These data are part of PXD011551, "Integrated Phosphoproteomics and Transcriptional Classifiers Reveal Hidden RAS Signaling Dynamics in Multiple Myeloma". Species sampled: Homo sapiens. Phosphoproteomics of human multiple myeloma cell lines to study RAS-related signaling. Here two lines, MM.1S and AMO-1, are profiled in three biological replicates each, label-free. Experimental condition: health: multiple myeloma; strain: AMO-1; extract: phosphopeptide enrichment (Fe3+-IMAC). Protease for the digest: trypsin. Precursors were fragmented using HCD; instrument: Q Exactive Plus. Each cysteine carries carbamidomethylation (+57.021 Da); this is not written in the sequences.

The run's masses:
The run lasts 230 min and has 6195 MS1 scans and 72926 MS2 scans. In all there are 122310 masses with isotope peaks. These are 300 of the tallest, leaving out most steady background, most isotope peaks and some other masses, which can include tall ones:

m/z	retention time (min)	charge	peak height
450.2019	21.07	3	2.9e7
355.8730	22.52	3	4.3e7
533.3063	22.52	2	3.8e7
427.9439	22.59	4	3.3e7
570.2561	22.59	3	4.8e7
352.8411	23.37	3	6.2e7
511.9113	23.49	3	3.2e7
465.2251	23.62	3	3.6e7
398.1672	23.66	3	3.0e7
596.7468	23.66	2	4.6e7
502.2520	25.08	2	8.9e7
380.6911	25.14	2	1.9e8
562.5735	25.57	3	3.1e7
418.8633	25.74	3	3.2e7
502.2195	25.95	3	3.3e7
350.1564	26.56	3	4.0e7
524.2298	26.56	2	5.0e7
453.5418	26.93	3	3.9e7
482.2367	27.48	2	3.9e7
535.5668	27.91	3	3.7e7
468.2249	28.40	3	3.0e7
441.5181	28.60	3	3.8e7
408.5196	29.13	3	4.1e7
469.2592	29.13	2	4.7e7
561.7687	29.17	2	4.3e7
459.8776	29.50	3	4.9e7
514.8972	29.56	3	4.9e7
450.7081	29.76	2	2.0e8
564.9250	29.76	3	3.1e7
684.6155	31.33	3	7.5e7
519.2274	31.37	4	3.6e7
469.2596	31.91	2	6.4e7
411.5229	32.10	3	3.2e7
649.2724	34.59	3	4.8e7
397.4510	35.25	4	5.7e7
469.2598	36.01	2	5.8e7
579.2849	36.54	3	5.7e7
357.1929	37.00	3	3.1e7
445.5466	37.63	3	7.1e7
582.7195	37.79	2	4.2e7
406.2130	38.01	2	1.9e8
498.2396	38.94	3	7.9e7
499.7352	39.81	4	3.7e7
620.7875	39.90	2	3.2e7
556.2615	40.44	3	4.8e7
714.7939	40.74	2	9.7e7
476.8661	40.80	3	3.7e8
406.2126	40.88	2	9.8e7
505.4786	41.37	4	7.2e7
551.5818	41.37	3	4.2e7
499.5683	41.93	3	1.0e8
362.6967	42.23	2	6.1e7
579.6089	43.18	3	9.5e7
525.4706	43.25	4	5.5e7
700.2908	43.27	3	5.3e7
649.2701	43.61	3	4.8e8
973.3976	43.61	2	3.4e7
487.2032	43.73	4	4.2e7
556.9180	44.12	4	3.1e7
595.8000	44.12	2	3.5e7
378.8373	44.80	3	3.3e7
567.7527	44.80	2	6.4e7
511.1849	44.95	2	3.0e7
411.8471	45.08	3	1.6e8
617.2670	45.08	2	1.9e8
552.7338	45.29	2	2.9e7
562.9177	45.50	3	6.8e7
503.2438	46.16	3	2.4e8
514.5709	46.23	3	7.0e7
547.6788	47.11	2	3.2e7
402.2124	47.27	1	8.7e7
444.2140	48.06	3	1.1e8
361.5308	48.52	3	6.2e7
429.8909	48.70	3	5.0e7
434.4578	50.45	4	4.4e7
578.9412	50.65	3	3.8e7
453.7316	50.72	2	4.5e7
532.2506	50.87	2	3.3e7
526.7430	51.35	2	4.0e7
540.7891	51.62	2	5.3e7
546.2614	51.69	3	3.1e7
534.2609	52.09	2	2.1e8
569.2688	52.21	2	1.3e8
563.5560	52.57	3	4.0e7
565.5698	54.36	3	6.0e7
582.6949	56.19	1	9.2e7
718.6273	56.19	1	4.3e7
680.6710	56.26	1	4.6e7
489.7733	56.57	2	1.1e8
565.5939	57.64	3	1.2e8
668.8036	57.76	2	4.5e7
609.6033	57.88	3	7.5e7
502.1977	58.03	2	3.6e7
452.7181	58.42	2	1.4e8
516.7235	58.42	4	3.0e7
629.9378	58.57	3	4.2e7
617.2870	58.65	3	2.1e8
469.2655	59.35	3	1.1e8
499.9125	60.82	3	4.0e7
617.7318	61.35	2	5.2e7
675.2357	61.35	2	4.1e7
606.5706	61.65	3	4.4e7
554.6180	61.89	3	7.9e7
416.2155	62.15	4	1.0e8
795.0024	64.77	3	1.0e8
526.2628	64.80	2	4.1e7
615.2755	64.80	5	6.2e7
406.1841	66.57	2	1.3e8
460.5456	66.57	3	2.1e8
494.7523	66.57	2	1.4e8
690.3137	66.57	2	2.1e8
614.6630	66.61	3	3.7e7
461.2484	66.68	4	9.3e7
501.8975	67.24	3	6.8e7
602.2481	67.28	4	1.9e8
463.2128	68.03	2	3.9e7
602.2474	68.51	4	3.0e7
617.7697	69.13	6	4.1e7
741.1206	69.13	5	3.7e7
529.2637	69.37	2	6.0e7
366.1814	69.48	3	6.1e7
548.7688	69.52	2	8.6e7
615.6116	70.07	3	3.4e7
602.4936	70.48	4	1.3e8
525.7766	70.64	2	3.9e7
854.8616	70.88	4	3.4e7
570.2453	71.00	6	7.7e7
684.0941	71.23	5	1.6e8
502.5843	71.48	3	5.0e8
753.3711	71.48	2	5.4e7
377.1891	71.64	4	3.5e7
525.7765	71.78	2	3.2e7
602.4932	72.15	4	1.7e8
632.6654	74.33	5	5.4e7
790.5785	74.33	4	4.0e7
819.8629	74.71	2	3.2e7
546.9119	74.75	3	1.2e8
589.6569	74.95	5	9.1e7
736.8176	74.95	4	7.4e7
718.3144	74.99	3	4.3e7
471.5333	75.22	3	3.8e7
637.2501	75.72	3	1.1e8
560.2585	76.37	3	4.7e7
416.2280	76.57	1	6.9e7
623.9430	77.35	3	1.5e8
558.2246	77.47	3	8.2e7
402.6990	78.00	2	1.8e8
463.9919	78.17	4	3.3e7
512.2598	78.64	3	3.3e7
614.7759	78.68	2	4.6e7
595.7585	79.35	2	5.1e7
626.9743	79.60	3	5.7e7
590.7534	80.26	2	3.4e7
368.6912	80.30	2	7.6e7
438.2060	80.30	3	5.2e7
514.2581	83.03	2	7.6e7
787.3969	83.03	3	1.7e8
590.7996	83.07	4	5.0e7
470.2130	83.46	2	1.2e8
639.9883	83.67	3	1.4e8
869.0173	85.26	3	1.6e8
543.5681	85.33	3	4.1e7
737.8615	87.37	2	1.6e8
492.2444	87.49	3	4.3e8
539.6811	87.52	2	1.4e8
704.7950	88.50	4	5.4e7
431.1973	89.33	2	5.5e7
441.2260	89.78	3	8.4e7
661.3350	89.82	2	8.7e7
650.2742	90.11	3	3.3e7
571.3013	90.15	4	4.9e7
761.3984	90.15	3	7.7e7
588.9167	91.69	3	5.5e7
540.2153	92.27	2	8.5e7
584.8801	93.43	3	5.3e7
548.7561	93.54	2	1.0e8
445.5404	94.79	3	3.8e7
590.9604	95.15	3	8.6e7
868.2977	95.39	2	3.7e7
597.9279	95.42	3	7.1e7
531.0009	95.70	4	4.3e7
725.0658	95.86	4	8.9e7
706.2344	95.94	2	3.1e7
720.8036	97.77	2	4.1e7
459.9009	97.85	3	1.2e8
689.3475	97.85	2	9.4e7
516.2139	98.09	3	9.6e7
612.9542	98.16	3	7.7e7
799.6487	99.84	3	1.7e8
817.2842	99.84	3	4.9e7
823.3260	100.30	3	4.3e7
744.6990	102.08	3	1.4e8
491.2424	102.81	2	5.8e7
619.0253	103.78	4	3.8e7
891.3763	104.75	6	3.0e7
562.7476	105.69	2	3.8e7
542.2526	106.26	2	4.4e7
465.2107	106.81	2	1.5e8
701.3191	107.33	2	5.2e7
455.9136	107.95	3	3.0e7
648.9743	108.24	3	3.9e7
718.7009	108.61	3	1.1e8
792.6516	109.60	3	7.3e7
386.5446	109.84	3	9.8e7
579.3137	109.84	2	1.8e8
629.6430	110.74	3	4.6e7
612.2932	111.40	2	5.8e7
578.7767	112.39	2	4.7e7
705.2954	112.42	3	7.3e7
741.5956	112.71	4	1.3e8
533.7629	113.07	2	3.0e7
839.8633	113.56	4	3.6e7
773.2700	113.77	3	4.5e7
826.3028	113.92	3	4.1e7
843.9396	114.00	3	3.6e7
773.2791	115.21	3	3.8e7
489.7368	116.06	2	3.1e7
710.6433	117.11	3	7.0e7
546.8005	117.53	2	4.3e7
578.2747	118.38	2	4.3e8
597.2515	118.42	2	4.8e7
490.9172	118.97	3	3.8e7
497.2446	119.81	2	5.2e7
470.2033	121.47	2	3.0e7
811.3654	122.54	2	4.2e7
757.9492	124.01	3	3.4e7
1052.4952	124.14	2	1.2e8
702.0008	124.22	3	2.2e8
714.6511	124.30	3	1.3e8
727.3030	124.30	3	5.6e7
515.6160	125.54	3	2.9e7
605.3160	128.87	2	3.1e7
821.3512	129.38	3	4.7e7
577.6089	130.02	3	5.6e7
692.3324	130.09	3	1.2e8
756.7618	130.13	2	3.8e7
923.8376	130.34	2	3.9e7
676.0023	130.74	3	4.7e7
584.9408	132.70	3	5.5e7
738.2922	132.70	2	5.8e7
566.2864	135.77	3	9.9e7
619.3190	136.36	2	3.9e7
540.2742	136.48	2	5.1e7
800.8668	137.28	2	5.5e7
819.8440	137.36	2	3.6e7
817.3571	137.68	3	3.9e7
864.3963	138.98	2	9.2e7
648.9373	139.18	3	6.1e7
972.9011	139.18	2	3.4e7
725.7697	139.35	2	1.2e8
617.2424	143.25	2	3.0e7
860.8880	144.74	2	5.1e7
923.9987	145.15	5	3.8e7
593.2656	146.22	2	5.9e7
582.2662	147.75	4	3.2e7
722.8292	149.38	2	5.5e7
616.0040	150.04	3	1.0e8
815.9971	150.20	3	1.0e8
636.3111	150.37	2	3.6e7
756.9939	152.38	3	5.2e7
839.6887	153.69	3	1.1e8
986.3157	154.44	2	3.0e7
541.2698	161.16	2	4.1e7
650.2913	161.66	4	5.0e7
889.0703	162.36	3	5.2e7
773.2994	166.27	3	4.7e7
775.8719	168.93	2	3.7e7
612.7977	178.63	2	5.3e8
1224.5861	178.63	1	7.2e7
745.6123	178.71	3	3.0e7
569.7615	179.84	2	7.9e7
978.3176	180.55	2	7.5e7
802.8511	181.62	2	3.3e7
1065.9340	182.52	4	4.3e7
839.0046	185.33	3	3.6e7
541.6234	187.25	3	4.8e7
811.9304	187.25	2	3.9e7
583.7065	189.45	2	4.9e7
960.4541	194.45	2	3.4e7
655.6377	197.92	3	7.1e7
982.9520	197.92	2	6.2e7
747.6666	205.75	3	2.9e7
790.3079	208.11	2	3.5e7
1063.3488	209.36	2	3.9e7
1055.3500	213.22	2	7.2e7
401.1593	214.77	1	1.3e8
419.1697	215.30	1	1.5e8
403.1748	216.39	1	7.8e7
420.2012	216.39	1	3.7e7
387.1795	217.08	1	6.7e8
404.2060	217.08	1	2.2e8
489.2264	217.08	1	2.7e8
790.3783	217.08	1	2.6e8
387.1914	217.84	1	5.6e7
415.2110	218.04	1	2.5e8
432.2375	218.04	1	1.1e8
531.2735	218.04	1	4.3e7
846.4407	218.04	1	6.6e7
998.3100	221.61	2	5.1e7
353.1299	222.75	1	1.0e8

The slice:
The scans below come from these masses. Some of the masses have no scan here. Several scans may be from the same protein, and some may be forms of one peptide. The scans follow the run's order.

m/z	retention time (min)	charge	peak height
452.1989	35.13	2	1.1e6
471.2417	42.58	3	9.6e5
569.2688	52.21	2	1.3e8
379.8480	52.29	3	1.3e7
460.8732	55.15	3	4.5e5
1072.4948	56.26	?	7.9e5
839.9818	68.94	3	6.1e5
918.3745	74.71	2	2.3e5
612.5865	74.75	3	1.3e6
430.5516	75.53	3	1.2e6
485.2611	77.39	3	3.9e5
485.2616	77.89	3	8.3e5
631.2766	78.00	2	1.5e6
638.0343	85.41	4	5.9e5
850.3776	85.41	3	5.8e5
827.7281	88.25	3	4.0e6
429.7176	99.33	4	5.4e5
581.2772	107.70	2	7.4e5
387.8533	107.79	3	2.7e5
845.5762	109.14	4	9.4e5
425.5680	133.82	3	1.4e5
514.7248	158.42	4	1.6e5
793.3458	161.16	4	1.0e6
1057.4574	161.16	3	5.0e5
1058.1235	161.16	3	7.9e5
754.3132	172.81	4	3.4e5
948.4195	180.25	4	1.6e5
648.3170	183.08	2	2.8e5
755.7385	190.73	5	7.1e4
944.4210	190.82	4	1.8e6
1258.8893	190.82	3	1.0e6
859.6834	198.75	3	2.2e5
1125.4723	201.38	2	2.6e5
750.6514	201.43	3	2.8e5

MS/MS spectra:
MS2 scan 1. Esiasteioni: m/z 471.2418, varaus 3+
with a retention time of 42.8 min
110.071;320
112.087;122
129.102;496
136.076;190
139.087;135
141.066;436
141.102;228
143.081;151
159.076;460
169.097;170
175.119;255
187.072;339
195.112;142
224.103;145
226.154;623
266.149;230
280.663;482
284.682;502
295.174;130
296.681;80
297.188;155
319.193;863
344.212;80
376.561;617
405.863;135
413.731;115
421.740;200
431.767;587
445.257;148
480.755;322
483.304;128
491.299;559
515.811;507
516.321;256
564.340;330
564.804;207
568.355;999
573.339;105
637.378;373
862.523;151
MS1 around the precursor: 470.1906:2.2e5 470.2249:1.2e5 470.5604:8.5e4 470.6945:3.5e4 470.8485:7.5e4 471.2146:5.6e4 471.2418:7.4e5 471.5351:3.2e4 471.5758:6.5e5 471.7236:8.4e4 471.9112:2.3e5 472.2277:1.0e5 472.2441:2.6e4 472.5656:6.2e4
Peaks accounted for:
112.087: R-NH3 immonium
141.102: internal-PA-CO
159.076: a2
169.097: internal-PA
175.119: y1
187.072: b2
195.112: internal-PP
226.154: internal-PK
266.149: internal-PPA
284.682: y5++
319.193: y6-H3PO4++
431.767: y8-H3PO4++
480.755: y8++
491.299: internal-PPAPK
515.811: y10-H3PO4++
564.340: y11-H3PO4++
564.804: y10++
568.355: y5
637.378: y6-H3PO4
862.523: y8-H3PO4
Best candidate: GEPPAPKS(+79.97)PPKAR
ID confidence: 99%

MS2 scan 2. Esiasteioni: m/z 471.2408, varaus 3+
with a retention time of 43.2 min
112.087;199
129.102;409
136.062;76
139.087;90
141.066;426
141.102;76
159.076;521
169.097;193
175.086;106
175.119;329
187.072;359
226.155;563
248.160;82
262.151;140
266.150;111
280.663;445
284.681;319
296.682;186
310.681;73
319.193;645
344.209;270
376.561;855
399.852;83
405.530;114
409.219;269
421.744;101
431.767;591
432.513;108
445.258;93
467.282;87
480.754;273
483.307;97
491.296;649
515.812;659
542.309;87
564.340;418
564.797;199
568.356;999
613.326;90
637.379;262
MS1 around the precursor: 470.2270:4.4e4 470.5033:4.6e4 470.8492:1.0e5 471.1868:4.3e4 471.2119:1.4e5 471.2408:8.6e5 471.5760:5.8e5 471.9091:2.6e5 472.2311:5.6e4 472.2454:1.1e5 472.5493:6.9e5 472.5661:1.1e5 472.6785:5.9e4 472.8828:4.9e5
The same precursor as scan 1 and at about the same time. Recurring here: that scan's b2, y1, y5, y5++, y8++ and y10++.
Peaks accounted for:
112.087: R-NH3 immonium
141.102: internal-PA-CO
159.076: a2
169.097: internal-PA
175.119: y1
187.072: b2
226.155: internal-PK
266.150: internal-PPA
284.681: y5++
319.193: y6-H3PO4++
409.219: y11+++
431.767: y8-H3PO4++
467.282: y9-H3PO4++
480.754: y8++
491.296: internal-PPAPK
515.812: y10-H3PO4++
564.340: y11-H3PO4++
564.797: y10++
568.356: y5
613.326: y11++
637.379: y6-H3PO4
Best candidate: GEPPAPKS(+79.97)PPKAR
ID confidence: 99%

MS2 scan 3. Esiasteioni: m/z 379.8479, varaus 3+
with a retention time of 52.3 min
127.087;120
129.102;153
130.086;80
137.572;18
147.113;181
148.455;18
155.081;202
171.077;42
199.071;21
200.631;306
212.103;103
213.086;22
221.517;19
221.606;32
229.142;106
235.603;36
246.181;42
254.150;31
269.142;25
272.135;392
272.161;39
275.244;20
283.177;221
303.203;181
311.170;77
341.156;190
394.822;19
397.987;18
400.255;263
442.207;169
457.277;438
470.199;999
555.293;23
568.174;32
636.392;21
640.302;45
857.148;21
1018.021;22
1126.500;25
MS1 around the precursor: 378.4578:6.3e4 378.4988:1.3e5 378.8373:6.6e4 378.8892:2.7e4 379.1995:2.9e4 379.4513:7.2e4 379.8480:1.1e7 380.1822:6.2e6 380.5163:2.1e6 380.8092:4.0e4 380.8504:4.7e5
Peaks accounted for:
127.087: internal-GP-CO
129.102: y1-H2O
130.086: y1-NH3
147.113: y1
155.081: internal-GP
200.631: y4++
212.103: internal-GPG
229.142: y5++
235.603: b4-H3PO4++
246.181: y2
254.150: internal-PGV
272.135: b2
303.203: y3
311.170: internal-GPGV
341.156: b3-H3PO4
400.255: y4
457.277: y5
470.199: b4-H3PO4
568.174: b4
640.302: b6-H3PO4
Best candidate: RDS(+79.97)ELGPGVK
ID confidence: 99%

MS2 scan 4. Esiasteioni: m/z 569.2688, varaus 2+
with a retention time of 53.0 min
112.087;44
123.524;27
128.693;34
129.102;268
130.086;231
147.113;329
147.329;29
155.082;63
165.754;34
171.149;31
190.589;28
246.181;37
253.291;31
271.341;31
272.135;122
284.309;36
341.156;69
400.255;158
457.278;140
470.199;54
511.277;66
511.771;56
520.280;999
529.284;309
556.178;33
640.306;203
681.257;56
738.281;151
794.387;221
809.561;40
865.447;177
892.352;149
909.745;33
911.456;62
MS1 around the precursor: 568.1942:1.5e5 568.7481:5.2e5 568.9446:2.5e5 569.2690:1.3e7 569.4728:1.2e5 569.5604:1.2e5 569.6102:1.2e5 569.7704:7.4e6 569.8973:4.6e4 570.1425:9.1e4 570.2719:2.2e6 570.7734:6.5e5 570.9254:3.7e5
The same neutral mass as scan 3, at another charge. The peaks in common include scan 3's b2, y1, y2, y4 and y5.
Peaks accounted for:
112.087: R-NH3 immonium
129.102: y1-H2O
130.086: y1-NH3
147.113: y1
155.082: internal-GP
246.181: y2
272.135: b2
341.156: b3-H3PO4
400.255: y4
457.278: y5
470.199: b4-H3PO4
520.280: p-H3PO4++
640.306: b6-H3PO4
681.257: b5
738.281: b6
794.387: b8-H3PO4
892.352: b8
Best candidate: RDS(+79.97)ELGPGVK
ID confidence: 99%

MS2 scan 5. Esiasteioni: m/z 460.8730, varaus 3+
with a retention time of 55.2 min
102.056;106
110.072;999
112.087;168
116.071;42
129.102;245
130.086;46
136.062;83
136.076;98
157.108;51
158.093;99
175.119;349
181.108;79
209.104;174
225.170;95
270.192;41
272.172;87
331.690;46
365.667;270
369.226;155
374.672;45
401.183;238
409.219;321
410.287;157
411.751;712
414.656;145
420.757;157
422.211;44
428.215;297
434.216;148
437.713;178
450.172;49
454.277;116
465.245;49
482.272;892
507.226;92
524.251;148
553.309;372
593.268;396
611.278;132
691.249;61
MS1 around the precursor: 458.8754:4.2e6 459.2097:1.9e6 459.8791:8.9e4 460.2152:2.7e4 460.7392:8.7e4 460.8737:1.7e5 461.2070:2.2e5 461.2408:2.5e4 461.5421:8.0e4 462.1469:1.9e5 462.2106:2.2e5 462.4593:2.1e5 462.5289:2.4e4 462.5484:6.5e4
Peaks accounted for:
110.072: H immonium
112.087: R-NH3 immonium
136.076: Y immonium
157.108: y1-H2O
158.093: y1-NH3
175.119: y1
181.108: internal-AH-CO
209.104: internal-AH
270.192: b2
365.667: y6-H3PO4++
401.183: y7-H3PO4++
409.219: y3
414.656: y6++
428.215: p-H3PO4+++
437.713: b8-H3PO4++
450.172: y7++
454.277: a4
465.245: b4-NH3
482.272: b4
507.226: y4-NH3
524.251: y4
553.309: b5
593.268: y5-H3PO4
691.249: y5
Best candidate: RLPDAHS(+79.97)DYAR
ID confidence: 99%

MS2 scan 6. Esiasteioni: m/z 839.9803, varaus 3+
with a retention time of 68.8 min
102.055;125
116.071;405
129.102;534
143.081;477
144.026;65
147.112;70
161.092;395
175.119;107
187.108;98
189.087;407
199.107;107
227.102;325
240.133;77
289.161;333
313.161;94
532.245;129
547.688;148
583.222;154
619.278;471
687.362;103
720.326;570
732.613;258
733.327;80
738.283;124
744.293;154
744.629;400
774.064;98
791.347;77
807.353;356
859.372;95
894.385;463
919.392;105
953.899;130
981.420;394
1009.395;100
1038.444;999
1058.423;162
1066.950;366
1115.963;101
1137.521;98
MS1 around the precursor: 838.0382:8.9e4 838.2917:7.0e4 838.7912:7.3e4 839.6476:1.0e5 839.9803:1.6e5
Peaks accounted for: none
Best candidate: no reliable match

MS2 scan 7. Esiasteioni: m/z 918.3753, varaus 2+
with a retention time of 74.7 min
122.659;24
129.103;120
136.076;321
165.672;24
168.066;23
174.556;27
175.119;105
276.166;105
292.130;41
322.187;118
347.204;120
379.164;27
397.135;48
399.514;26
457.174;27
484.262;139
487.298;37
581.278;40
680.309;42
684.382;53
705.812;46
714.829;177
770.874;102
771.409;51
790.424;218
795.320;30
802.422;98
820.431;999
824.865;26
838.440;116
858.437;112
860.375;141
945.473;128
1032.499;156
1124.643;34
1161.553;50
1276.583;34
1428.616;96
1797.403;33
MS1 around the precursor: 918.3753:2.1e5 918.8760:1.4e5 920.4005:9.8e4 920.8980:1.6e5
Peaks accounted for:
136.076: Y immonium
175.119: y1
276.166: y2
292.130: b3
322.187: internal-LHA
347.204: y3
379.164: b4
484.262: y4
581.278: y11++
680.309: y13-H3PO4++
684.382: y6
771.409: y7
858.437: y8
945.473: y9
1032.499: y10
1161.553: y11
1276.583: y12
Best candidate: AGYST(+79.97)DESSSSSLHATR
ID confidence: 98%

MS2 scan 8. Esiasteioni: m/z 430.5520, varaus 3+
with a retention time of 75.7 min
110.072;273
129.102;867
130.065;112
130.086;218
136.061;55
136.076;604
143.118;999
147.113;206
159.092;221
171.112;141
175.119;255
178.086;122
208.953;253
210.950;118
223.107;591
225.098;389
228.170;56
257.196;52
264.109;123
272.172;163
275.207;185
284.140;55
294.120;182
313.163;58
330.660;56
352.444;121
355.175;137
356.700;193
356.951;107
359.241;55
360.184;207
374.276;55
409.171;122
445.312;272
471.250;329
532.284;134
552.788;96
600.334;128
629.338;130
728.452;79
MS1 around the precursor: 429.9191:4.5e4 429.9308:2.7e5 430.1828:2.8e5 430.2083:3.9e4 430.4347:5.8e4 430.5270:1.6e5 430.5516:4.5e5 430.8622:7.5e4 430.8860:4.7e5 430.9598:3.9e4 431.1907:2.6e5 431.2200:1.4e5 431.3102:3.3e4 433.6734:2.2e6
Peaks accounted for:
110.072: H immonium
129.102: y1-H2O
130.086: y1-NH3
143.118: a2
147.113: y1
159.092: W immonium
171.112: b2
257.196: y2-H2O
275.207: y2
355.175: internal-PWA
374.276: y3
445.312: y4
Best candidate: GLSHS(+79.97)PWAVKK
ID confidence: 85%
Close rivals: GLS(+79.97)HSPWAVKK (confidence 10%)
The site of the modification is ambiguous.

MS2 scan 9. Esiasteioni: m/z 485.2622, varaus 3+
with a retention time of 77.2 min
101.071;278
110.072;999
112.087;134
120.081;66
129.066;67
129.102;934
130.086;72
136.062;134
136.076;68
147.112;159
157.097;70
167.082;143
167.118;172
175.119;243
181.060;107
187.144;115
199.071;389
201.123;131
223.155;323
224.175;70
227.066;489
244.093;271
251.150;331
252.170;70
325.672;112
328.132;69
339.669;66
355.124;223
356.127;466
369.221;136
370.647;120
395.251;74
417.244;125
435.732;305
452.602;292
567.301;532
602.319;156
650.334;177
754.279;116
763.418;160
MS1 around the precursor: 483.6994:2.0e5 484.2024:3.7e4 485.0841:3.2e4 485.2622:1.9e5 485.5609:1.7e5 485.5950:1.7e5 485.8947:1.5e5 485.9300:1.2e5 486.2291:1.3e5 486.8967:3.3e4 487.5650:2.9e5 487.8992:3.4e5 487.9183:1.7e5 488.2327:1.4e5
Peaks accounted for:
110.072: H immonium
112.087: R-NH3 immonium
175.119: y1
223.155: a2
251.150: b2
325.672: y6-H3PO4++
395.251: b7-H3PO4++
435.732: b7-NH3++
452.602: p-H3PO4+++
567.301: y5
602.319: y10++
650.334: y6-H3PO4
763.418: y7-H3PO4
Best candidate: HLTIKLT(+79.97)PAHSR
ID confidence: 90%

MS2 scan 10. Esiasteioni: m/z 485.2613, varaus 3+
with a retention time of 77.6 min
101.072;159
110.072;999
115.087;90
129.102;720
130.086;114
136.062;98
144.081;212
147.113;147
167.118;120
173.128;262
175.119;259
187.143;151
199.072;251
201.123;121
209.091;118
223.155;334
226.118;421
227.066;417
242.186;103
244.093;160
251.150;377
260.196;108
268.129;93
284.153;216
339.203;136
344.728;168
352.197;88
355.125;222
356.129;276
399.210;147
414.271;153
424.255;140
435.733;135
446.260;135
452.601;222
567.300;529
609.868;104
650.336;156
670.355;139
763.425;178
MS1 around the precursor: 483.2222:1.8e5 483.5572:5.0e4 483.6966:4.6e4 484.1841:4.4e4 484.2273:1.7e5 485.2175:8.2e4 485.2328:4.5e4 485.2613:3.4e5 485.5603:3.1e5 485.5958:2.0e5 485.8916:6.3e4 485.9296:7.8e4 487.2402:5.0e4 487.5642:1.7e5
Same precursor as scan 9 and at about the same time. Recurring here: scan 9's b2, y1 and y5.
Peaks accounted for:
110.072: H immonium
175.119: y1
223.155: a2
242.186: internal-IK
251.150: b2
284.153: y5++
344.728: b6-H2O++
352.197: b3
399.210: y3
446.260: y8-H3PO4++
452.601: p-H3PO4+++
567.300: y5
609.868: y11-H3PO4++
650.336: y6-H3PO4
763.425: y7-H3PO4
Best candidate: HLTIKLT(+79.97)PAHSR
ID confidence: 99%

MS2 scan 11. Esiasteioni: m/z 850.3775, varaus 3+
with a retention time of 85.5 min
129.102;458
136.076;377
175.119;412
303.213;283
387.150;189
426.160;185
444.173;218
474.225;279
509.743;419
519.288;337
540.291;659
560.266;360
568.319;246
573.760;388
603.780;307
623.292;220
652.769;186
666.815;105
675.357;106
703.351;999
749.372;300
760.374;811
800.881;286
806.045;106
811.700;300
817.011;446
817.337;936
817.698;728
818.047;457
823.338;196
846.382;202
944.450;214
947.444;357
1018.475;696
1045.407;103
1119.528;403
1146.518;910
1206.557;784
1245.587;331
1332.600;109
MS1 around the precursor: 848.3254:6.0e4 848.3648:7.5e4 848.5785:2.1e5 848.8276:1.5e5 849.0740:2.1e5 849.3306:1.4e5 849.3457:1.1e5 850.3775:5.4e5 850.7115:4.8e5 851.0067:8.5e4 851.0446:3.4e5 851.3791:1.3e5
Peaks accounted for:
136.076: Y immonium
175.119: y1
303.213: y2
387.150: internal-PSSD
474.225: y8-H3PO4++
509.743: y9-H3PO4++
519.288: y4
540.291: b6
560.266: y10-H3PO4++
573.760: b12++
603.780: y11-H3PO4++
623.292: b13++
652.769: y11++
666.815: b14++
675.357: a7
703.351: b7
749.372: y6
760.374: b8
846.382: y16-H3PO4++
944.450: b10
947.444: y8-H3PO4
1018.475: y9-H3PO4
1045.407: y8
1119.528: y10-H3PO4
1146.518: b12
1206.557: y11-H3PO4
1245.587: b13
1332.600: b14
Best candidate: RTGGPAYGPSSDVSTAS(+79.97)ETESEKR
ID confidence: 90%
Close rivals: RTGGPAYGPSSDVSTASET(+79.97)ESEKR (confidence 10%)
The site of the modification is ambiguous.

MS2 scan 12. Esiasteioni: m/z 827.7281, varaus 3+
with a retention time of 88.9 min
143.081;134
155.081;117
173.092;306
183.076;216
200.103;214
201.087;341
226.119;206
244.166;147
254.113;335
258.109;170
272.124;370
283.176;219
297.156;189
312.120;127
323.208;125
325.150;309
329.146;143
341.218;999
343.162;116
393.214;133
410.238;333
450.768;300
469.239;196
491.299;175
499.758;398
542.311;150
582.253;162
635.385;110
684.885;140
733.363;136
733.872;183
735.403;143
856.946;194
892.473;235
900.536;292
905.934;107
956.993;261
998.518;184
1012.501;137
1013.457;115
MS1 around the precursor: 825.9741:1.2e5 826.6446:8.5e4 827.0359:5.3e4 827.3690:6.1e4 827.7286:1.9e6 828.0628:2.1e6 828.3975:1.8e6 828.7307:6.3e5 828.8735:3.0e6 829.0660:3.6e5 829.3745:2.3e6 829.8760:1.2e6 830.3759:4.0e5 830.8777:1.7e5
Peaks accounted for:
143.081: internal-AA
155.081: internal-PG
173.092: a2
183.076: b2-H2O
200.103: internal-AQ
201.087: b2
244.166: y2
254.113: b3-H2O
258.109: internal-QE
272.124: b3
283.176: internal-PGK
323.208: y3-H2O
325.150: b4-H2O
329.146: internal-AQE
341.218: y3
343.162: b4
410.238: y4-H3PO4
450.768: y9-H3PO4++
469.239: internal-PGKGE
491.299: internal-PPAPK
499.758: y9++
582.253: b6-H2O
635.385: y6-H3PO4
684.885: y14-H3PO4++
733.363: y6
733.872: y14++
735.403: y15-H3PO4++
856.946: y18-H3PO4++
892.473: y19-H3PO4++
900.536: y9-H3PO4
905.934: y18++
956.993: y20-H3PO4++
998.518: y9
Best candidate: EAAAQEAGADTPGKGEPPAPKS(+79.97)PPK
ID confidence: 99%

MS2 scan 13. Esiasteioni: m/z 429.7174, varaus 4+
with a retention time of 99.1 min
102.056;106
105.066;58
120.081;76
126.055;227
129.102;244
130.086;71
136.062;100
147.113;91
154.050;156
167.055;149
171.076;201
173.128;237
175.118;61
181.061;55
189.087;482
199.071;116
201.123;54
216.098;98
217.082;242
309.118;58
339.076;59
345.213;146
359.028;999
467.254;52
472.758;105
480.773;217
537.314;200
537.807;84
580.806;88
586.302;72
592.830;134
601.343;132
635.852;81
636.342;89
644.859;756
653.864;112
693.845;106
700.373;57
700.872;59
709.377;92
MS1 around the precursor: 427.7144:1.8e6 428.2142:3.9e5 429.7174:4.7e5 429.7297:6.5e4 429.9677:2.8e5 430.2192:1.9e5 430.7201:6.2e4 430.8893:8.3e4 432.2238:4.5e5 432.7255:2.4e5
Peaks accounted for:
102.056: E immonium
120.081: F immonium
129.102: y1-H2O
130.086: y1-NH3
147.113: y1
173.128: a2
201.123: b2
345.213: y3
480.773: y8-H3PO4++
537.314: y9-H3PO4++
586.302: y9++
601.343: y10-H3PO4++
644.859: y11-H3PO4++
693.845: y11++
709.377: y12-H3PO4++
Best candidate: LSESQLSFRRS(+79.97)PTK
ID confidence: 75%
Close rivals: LSESQLS(+79.97)FRRSPTK (confidence 25%)
The site of the modification is ambiguous.

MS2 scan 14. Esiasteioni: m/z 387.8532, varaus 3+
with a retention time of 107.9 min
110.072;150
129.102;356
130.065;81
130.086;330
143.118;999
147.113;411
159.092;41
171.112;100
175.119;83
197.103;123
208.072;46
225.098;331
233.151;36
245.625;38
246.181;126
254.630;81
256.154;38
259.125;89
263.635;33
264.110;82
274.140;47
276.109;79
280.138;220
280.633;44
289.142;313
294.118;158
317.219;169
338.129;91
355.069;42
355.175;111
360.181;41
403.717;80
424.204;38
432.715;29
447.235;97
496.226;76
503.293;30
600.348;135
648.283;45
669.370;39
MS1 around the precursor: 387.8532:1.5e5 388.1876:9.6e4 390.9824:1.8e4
Compared with scan 8, this peptide measures about 128.10 Da lighter. The peaks in common include that scan's b2 and y1. Shifted by that mass: that scan's y3 to 246.181 (y2 here), y4 to 317.219 (y3 here).
Peaks accounted for:
110.072: H immonium
129.102: y1-H2O
130.086: y1-NH3
143.118: a2
147.113: y1
159.092: W immonium
171.112: b2
197.103: internal-SH-CO
225.098: internal-SH
246.181: y2
317.219: y3
355.175: internal-PWA
403.717: y7-H3PO4++
447.235: y8-H3PO4++
496.226: y8++
503.293: y4
600.348: y5
669.370: y6-H3PO4
Best candidate: GLSHS(+79.97)PWAVK
ID confidence: 95%

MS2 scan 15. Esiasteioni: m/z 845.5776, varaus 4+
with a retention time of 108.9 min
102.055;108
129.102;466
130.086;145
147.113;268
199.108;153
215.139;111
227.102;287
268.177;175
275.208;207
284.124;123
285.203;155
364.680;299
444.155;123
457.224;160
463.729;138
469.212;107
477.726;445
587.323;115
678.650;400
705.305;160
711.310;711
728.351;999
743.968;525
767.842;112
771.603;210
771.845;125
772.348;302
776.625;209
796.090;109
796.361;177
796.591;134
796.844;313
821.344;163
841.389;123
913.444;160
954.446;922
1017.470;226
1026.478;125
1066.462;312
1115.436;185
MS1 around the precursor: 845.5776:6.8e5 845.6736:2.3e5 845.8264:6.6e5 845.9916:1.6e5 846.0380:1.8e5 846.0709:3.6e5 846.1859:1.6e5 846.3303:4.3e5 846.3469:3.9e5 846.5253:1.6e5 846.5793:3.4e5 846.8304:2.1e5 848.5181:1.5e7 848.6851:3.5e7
Peaks accounted for:
102.055: E immonium
129.102: y1-H2O
130.086: y1-NH3
147.113: y1
268.177: b2-NH3
275.208: y2
284.124: internal-EPG
285.203: b2
364.680: b6++
444.155: internal-PACD
469.212: b8-NH3++
477.726: b8++
587.323: y10++
728.351: b6
954.446: b8
Best candidate: KRPACDPEPGES(+79.97)GS(+79.97)S(+79.97)S(+79.97)DEGCTVVRPEKK
ID confidence: 50%

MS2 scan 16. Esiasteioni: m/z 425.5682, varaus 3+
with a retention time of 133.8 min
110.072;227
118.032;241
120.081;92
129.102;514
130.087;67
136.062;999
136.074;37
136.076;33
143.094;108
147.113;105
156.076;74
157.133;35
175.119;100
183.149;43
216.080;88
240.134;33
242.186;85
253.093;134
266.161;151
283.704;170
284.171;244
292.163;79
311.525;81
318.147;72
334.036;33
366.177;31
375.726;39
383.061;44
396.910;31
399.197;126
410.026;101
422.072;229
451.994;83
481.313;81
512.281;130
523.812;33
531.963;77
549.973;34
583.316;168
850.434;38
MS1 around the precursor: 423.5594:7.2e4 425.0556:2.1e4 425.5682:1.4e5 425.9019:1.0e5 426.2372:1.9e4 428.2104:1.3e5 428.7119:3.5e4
Peaks accounted for:
110.072: H immonium
129.102: y1-H2O
130.087: y1-NH3
147.113: y1
242.186: b2
266.161: y2-H2O
284.171: y2
292.163: y5++
366.177: internal-LDH
399.197: y3
481.313: b5-H3PO4
512.281: y4
583.316: y5
Best candidate: IKLS(+79.97)GLALDHK
ID confidence: 99%

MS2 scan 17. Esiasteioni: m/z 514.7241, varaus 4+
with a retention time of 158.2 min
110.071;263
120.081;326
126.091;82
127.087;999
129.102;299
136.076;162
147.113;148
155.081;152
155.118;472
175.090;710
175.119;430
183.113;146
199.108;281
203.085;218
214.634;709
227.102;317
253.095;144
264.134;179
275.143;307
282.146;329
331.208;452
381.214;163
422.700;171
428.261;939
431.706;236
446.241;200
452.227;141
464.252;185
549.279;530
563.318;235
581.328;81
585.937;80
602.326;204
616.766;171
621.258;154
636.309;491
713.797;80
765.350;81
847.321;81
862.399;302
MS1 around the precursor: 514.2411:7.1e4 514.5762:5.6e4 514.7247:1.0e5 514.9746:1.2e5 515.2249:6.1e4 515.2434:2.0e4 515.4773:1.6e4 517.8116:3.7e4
Peaks accounted for:
136.076: Y immonium
175.119: y1
275.143: y5++
549.279: y5
636.309: y6
Best candidate: YMKPKDTS(+79.97)M(+15.99)GNASSGMVR
ID confidence: 25%
Close rivals: YM(+15.99)KPKDT(+79.97)SMGNASSGMVR (confidence 15%); YMKPKDT(+79.97)SM(+15.99)GNASSGMVR (confidence 10%); Y(+79.97)MKPKDTSM(+15.99)GNASSGMVR (confidence 5%)
The site of the modification is ambiguous.

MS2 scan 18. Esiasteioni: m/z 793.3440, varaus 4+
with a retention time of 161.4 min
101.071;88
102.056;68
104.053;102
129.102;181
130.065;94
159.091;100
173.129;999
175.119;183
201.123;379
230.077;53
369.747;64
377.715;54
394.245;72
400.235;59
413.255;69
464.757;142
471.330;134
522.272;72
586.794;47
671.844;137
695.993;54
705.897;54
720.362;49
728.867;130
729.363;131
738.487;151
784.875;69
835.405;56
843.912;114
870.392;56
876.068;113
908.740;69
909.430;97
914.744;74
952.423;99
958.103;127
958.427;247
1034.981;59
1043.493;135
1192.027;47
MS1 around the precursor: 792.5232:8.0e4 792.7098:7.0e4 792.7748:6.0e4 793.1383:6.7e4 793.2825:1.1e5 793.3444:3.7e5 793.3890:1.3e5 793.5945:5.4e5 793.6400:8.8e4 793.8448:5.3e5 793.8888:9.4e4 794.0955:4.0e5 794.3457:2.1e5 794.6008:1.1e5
Peaks accounted for:
101.071: Q immonium
102.056: E immonium
104.053: M immonium
173.129: a2
175.119: y1
201.123: b2
230.077: internal-DGG
400.235: y6++
464.757: y7++
522.272: y8++
586.794: y9++
671.844: y11++
695.993: y18+++
720.362: y12-NH3++
728.867: y12++
729.363: y12++ 13C
784.875: y13-NH3++
835.405: y14-NH3++
843.912: y14++
909.430: y15++
1034.981: y18-NH3++
1043.493: y18++
Best candidate: TVMDGGLES(+79.97)DGPNMTENGLEDESRPQRR
ID confidence: 90%

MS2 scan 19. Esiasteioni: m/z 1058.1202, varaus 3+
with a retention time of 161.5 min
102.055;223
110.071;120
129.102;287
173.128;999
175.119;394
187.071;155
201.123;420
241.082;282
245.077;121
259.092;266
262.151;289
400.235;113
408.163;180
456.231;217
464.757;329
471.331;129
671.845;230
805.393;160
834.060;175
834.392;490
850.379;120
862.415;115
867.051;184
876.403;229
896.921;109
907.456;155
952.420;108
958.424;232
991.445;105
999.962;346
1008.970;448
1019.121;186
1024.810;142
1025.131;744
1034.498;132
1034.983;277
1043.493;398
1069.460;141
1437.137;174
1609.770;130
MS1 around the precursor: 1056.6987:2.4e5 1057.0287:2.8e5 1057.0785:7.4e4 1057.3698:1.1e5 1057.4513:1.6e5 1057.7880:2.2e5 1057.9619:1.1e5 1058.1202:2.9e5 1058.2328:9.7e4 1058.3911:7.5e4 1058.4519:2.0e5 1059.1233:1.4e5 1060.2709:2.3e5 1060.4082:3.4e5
Peaks accounted for:
102.055: E immonium
173.128: a2
175.119: y1
201.123: b2
400.235: y6++
464.757: y7++
671.845: y11++
1034.983: y18-NH3++
1043.493: y18++
Best candidate: TVMDGGLES(+79.97)DGPNMTENGLEDESRPQRR picked at isotope +2
ID confidence: 35%
Close rivals: TVMDGGLES(+79.97)DGPNMTEN(+0.98)GLEDESRPQRR picked at isotope +1 (confidence 20%)
The extra dalton could be deamidation or an isotope peak.

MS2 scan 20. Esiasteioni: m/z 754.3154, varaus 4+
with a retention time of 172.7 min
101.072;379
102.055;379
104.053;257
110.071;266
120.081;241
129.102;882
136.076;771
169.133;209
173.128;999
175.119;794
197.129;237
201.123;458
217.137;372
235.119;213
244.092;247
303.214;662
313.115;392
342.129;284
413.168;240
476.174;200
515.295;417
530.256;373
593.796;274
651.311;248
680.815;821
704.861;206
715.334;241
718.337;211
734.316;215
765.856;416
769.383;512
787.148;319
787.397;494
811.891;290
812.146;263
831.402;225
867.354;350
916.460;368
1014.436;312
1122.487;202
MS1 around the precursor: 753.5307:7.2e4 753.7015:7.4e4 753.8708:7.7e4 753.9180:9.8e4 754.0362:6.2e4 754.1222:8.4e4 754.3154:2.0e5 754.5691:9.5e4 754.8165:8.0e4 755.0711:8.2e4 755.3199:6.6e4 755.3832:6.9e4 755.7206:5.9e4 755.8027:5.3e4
Against scan 18, this peptide measures about 156.11 Da lighter. The peaks in common include that scan's b2 and y1. Moved by the same mass, divided by the ion's charge: scan 18's y11++ to 593.796 (y10++ here), y14++ to 765.856 (y13++ here).
Peaks accounted for:
101.072: Q immonium
102.055: E immonium
104.053: M immonium
173.128: a2
175.119: y1
201.123: b2
593.796: y10++
715.334: y12++
765.856: y13++
1014.436: y18-NH3++
Best candidate: TVMDGGLES(+79.97)DGPNMTENGLEDESRPQR
ID confidence: 60%

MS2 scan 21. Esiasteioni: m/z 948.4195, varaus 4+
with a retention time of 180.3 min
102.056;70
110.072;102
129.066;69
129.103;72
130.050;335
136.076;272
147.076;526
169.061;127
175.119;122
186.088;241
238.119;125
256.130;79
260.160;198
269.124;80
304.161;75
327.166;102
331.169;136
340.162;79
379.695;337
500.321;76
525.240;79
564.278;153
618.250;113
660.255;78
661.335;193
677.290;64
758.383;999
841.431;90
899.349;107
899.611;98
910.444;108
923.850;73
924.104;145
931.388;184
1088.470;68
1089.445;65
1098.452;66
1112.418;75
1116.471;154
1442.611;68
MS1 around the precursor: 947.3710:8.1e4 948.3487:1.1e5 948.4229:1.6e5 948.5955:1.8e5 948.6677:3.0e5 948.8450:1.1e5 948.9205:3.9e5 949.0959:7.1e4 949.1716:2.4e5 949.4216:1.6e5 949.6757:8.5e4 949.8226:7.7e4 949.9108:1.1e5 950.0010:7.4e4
Peaks accounted for:
102.056: E immonium
129.066: internal-GA
136.076: Y immonium
169.061: b2-NH3
175.119: y1
186.088: b2
238.119: internal-PSA-H2O
256.130: internal-PSA
269.124: internal-PGN
304.161: y2
327.166: internal-PSAA
331.169: y5++
340.162: b4
379.695: y6++
525.240: b6
564.278: y4
618.250: internal-PGNAYD
661.335: y5
758.383: y6
931.388: b10
1088.470: a12
1098.452: b12-H2O
1116.471: b12
Best candidate: GQPGNAYDGAGQPSAAYLSM(+15.99)SQGAVANANST(+79.97)PPPYER
ID confidence: 70%
Close rivals: GQPGNAYDGAGQPSAAYLSM(+15.99)SQGAVANANS(+79.97)TPPPYER (confidence 10%)
The site of the modification is ambiguous.

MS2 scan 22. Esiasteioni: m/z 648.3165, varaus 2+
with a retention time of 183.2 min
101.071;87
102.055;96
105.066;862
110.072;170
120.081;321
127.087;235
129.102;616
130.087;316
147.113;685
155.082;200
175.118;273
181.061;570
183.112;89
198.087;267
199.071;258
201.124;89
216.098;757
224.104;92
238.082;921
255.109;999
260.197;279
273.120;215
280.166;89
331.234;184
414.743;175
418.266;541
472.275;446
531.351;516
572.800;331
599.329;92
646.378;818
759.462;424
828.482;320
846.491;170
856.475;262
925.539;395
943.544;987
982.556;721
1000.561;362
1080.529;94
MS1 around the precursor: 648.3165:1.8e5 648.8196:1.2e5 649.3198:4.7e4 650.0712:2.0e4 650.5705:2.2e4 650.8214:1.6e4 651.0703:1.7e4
Peaks accounted for:
101.071: Q immonium
127.087: internal-GP-CO
129.102: y1-H2O
130.087: y1-NH3
147.113: y1
155.082: internal-GP
183.112: internal-SL-H2O
198.087: b2-H3PO4
201.124: internal-SL
255.109: b3-H3PO4
260.197: y2
331.234: y3
414.743: y8-H2O++
418.266: y4
472.275: y9++
531.351: y5
599.329: p-H3PO4++
646.378: y6
759.462: y7
828.482: y8-H2O
846.491: y8
925.539: y9-H2O
943.544: y9
982.556: y10-H2O
1000.561: y10
Best candidate: S(+79.97)QGPSLDLSALK
ID confidence: 60%
Close rivals: SQGPS(+79.97)LDLSALK (confidence 35%)
The site of the modification is ambiguous.

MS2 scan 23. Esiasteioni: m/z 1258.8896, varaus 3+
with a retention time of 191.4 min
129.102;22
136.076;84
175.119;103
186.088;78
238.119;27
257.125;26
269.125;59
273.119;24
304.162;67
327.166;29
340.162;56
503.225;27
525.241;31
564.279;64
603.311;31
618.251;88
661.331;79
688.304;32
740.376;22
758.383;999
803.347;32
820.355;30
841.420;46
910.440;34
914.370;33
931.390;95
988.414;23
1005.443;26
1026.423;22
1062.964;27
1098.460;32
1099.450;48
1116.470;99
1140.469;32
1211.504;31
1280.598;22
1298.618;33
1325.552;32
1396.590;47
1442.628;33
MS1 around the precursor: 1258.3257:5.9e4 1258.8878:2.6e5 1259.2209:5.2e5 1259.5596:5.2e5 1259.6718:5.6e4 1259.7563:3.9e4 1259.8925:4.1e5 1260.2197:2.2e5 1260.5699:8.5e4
Peaks accounted for:
136.076: Y immonium
175.119: y1
186.088: b2
257.125: internal-AGQ
269.125: internal-PGN
273.119: internal-SQG
304.162: y2
327.166: internal-PSAA
340.162: b4
503.225: internal-PGNAY
525.241: b6
564.279: y4
603.311: internal-PSAAYL
618.251: internal-PGNAYD
661.331: y5
688.304: b7
740.376: y6-H2O
758.383: y6
841.420: y7-H3PO4
914.370: b10-NH3
931.390: b10
988.414: b11
1026.423: y8
1098.460: b12-H2O
1099.450: b12-NH3
1116.470: b12
1140.469: y9
1211.504: y10
1298.618: y12-H3PO4
1325.552: y11
1396.590: y12
1442.628: b16
Best candidate: GQPGNAYDGAGQPSAAYLSMSQGAVANANST(+79.97)PPPYER
ID confidence: 90%
Close rivals: GQPGNAYDGAGQPSAAYLSMSQGAVANANS(+79.97)TPPPYER (confidence 10%)
The site of the modification is ambiguous.

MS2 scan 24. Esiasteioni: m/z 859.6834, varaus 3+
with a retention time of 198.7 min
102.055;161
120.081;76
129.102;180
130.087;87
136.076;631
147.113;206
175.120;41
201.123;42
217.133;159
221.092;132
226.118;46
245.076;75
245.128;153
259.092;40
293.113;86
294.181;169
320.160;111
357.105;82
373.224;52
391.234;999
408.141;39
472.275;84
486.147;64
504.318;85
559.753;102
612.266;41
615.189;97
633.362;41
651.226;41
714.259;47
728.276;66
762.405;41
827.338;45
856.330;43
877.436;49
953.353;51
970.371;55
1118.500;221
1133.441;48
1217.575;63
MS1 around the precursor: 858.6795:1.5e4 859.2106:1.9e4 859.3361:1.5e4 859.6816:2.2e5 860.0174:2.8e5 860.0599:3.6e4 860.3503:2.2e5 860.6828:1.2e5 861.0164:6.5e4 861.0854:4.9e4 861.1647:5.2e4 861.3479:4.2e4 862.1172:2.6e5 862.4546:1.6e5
Peaks accounted for:
102.055: E immonium
120.081: F immonium
129.102: y1-H2O
130.087: y1-NH3
136.076: Y immonium
147.113: y1
217.133: internal-PF-CO
221.092: b2
245.076: internal-ED
245.128: internal-PF
259.092: internal-EE
293.113: internal-YE
294.181: y2
320.160: b3
373.224: y3-H2O
391.234: y3
408.141: internal-YED
504.318: y4
559.753: y10-H3PO4++
612.266: b5
633.362: y5
762.405: y6
856.330: b7
877.436: y7
953.353: b8-NH3
970.371: b8
1118.500: y10-H3PO4
1133.441: b9
1217.575: y11-H3PO4
Best candidate: YGVYEDENYEVGS(+79.97)DDEEIPFK
ID confidence: 99%

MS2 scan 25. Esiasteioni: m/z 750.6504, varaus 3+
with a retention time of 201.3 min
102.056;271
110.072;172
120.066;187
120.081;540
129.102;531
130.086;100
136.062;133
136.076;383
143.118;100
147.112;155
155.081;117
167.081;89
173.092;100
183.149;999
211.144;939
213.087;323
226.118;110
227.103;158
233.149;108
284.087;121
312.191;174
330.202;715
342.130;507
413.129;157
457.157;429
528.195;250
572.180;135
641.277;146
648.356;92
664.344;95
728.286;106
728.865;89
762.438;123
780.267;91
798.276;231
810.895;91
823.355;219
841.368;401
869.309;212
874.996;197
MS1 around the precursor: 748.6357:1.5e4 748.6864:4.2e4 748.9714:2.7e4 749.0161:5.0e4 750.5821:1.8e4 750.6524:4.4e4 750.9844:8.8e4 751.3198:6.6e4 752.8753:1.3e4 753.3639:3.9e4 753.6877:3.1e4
Peaks accounted for:
102.056: y1-H2O
120.066: y1
155.081: b2-H2O
173.092: b2
233.149: y2
312.191: y3-H2O
330.202: y3
342.130: internal-PED
457.157: internal-EDPD
528.195: internal-PDEDA
641.277: internal-PDEDAI
728.286: b9-H3PO4
841.368: b10-H3PO4
Best candidate: ATGEGGAS(+79.97)DLPEDPDEDAIPIT
ID confidence: 85%

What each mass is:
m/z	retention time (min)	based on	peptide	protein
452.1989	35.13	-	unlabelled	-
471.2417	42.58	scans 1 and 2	GEPPAPKS(+79.97)PPKAR	FMNL1
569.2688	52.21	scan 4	RDS(+79.97)ELGPGVK	FMNL1
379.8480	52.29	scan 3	RDS(+79.97)ELGPGVK	FMNL1
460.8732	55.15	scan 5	RLPDAHS(+79.97)DYAR	RBM14
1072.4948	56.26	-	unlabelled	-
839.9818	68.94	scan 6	unlabelled	-
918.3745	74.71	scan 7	AGYST(+79.97)DESSSSSLHATR	FXR2
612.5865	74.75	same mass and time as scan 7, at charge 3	AGYST(+79.97)DESSSSSLHATR	FXR2
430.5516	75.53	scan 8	GLSHS(+79.97)PWAVKK (site uncertain)	PBK
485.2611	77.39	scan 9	HLTIKLT(+79.97)PAHSR	FMNL1
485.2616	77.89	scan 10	HLTIKLT(+79.97)PAHSR	FMNL1
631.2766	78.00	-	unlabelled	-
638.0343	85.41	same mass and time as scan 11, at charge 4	RTGGPAYGPSSDVSTAS(+79.97)ETESEKR (site uncertain)	FXR2
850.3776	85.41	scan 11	RTGGPAYGPSSDVSTAS(+79.97)ETESEKR (site uncertain)	FXR2
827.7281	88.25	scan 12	EAAAQEAGADTPGKGEPPAPKS(+79.97)PPK	FMNL1
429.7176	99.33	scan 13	LSESQLSFRRS(+79.97)PTK (site uncertain)	RBM14
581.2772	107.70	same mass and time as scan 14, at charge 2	GLSHS(+79.97)PWAVK	PBK
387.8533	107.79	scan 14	GLSHS(+79.97)PWAVK	PBK
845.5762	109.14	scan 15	KRPACDPEPGES(+79.97)GS(+79.97)S(+79.97)S(+79.97)DEGCTVVRPEKK (only a guess)	RNF113A, if the peptide is right
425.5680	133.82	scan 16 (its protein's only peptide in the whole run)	IKLS(+79.97)GLALDHK	SLC43A1 (rests on one peptide)
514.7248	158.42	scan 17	YMKPKDTS(+79.97)M(+15.99)GNASSGMVR (only a guess)	RNF113A, if the peptide is right
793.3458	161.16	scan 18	TVMDGGLES(+79.97)DGPNMTENGLEDESRPQRR	FXR2
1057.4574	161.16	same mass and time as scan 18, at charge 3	TVMDGGLES(+79.97)DGPNMTENGLEDESRPQRR	FXR2
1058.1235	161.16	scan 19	TVMDGGLES(+79.97)DGPNMTENGLEDESRPQRR picked at isotope +2 (only a guess)	FXR2, if the peptide is right
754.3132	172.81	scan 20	TVMDGGLES(+79.97)DGPNMTENGLEDESRPQR (uncertain)	FXR2, if the peptide is right
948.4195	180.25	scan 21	GQPGNAYDGAGQPSAAYLSM(+15.99)SQGAVANANST(+79.97)PPPYER (site uncertain)	RBM14
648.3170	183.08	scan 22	S(+79.97)QGPSLDLSALK (site uncertain)	FMNL1
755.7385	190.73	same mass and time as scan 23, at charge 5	GQPGNAYDGAGQPSAAYLSMSQGAVANANST(+79.97)PPPYER (site uncertain)	RBM14
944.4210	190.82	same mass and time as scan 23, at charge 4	GQPGNAYDGAGQPSAAYLSMSQGAVANANST(+79.97)PPPYER (site uncertain)	RBM14
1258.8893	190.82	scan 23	GQPGNAYDGAGQPSAAYLSMSQGAVANANST(+79.97)PPPYER (site uncertain)	RBM14
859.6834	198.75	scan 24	YGVYEDENYEVGS(+79.97)DDEEIPFK	RNF113A
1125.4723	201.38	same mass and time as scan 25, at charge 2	ATGEGGAS(+79.97)DLPEDPDEDAIPIT	RNF113A
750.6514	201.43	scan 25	ATGEGGAS(+79.97)DLPEDPDEDAIPIT	RNF113A

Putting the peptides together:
- Scans 1, 2, 3, 4, 9, 10, 12 and 22: 5 peptides of Formin-like protein 1 (FMNL1, O95466). These scans cover residues 201-212, 622-631, 685-696 and 1010-1036 of its 1100 residues.
- Scans 5, 13, 21 and 23: 3 peptides of RNA-binding protein 14 (RBM14, Q96PK6). These scans cover residues 542-578, 617-630 and 637-647 of its 669 residues.
- Scans 7, 11 and 18: 3 peptides of RNA-binding protein FXR2 (FXR2, P51116). These scans cover residues 407-423, 437-460 and 558-585 of its 673 residues. Scans 19 and 20 may belong here too.
- Scans 8 and 14: 2 peptides of Lymphokine-activated killer T-cell-originated protein kinase (PBK, Q96KB5). These scans cover residues 55-65 of its 322 residues.
- Scans 24 and 25: 2 peptides of E3 ubiquitin-protein ligase RNF113A (RNF113A, O15541). These scans cover residues 241-261 and 322-343 of its 343 residues. Scans 15 and 17 may belong here too.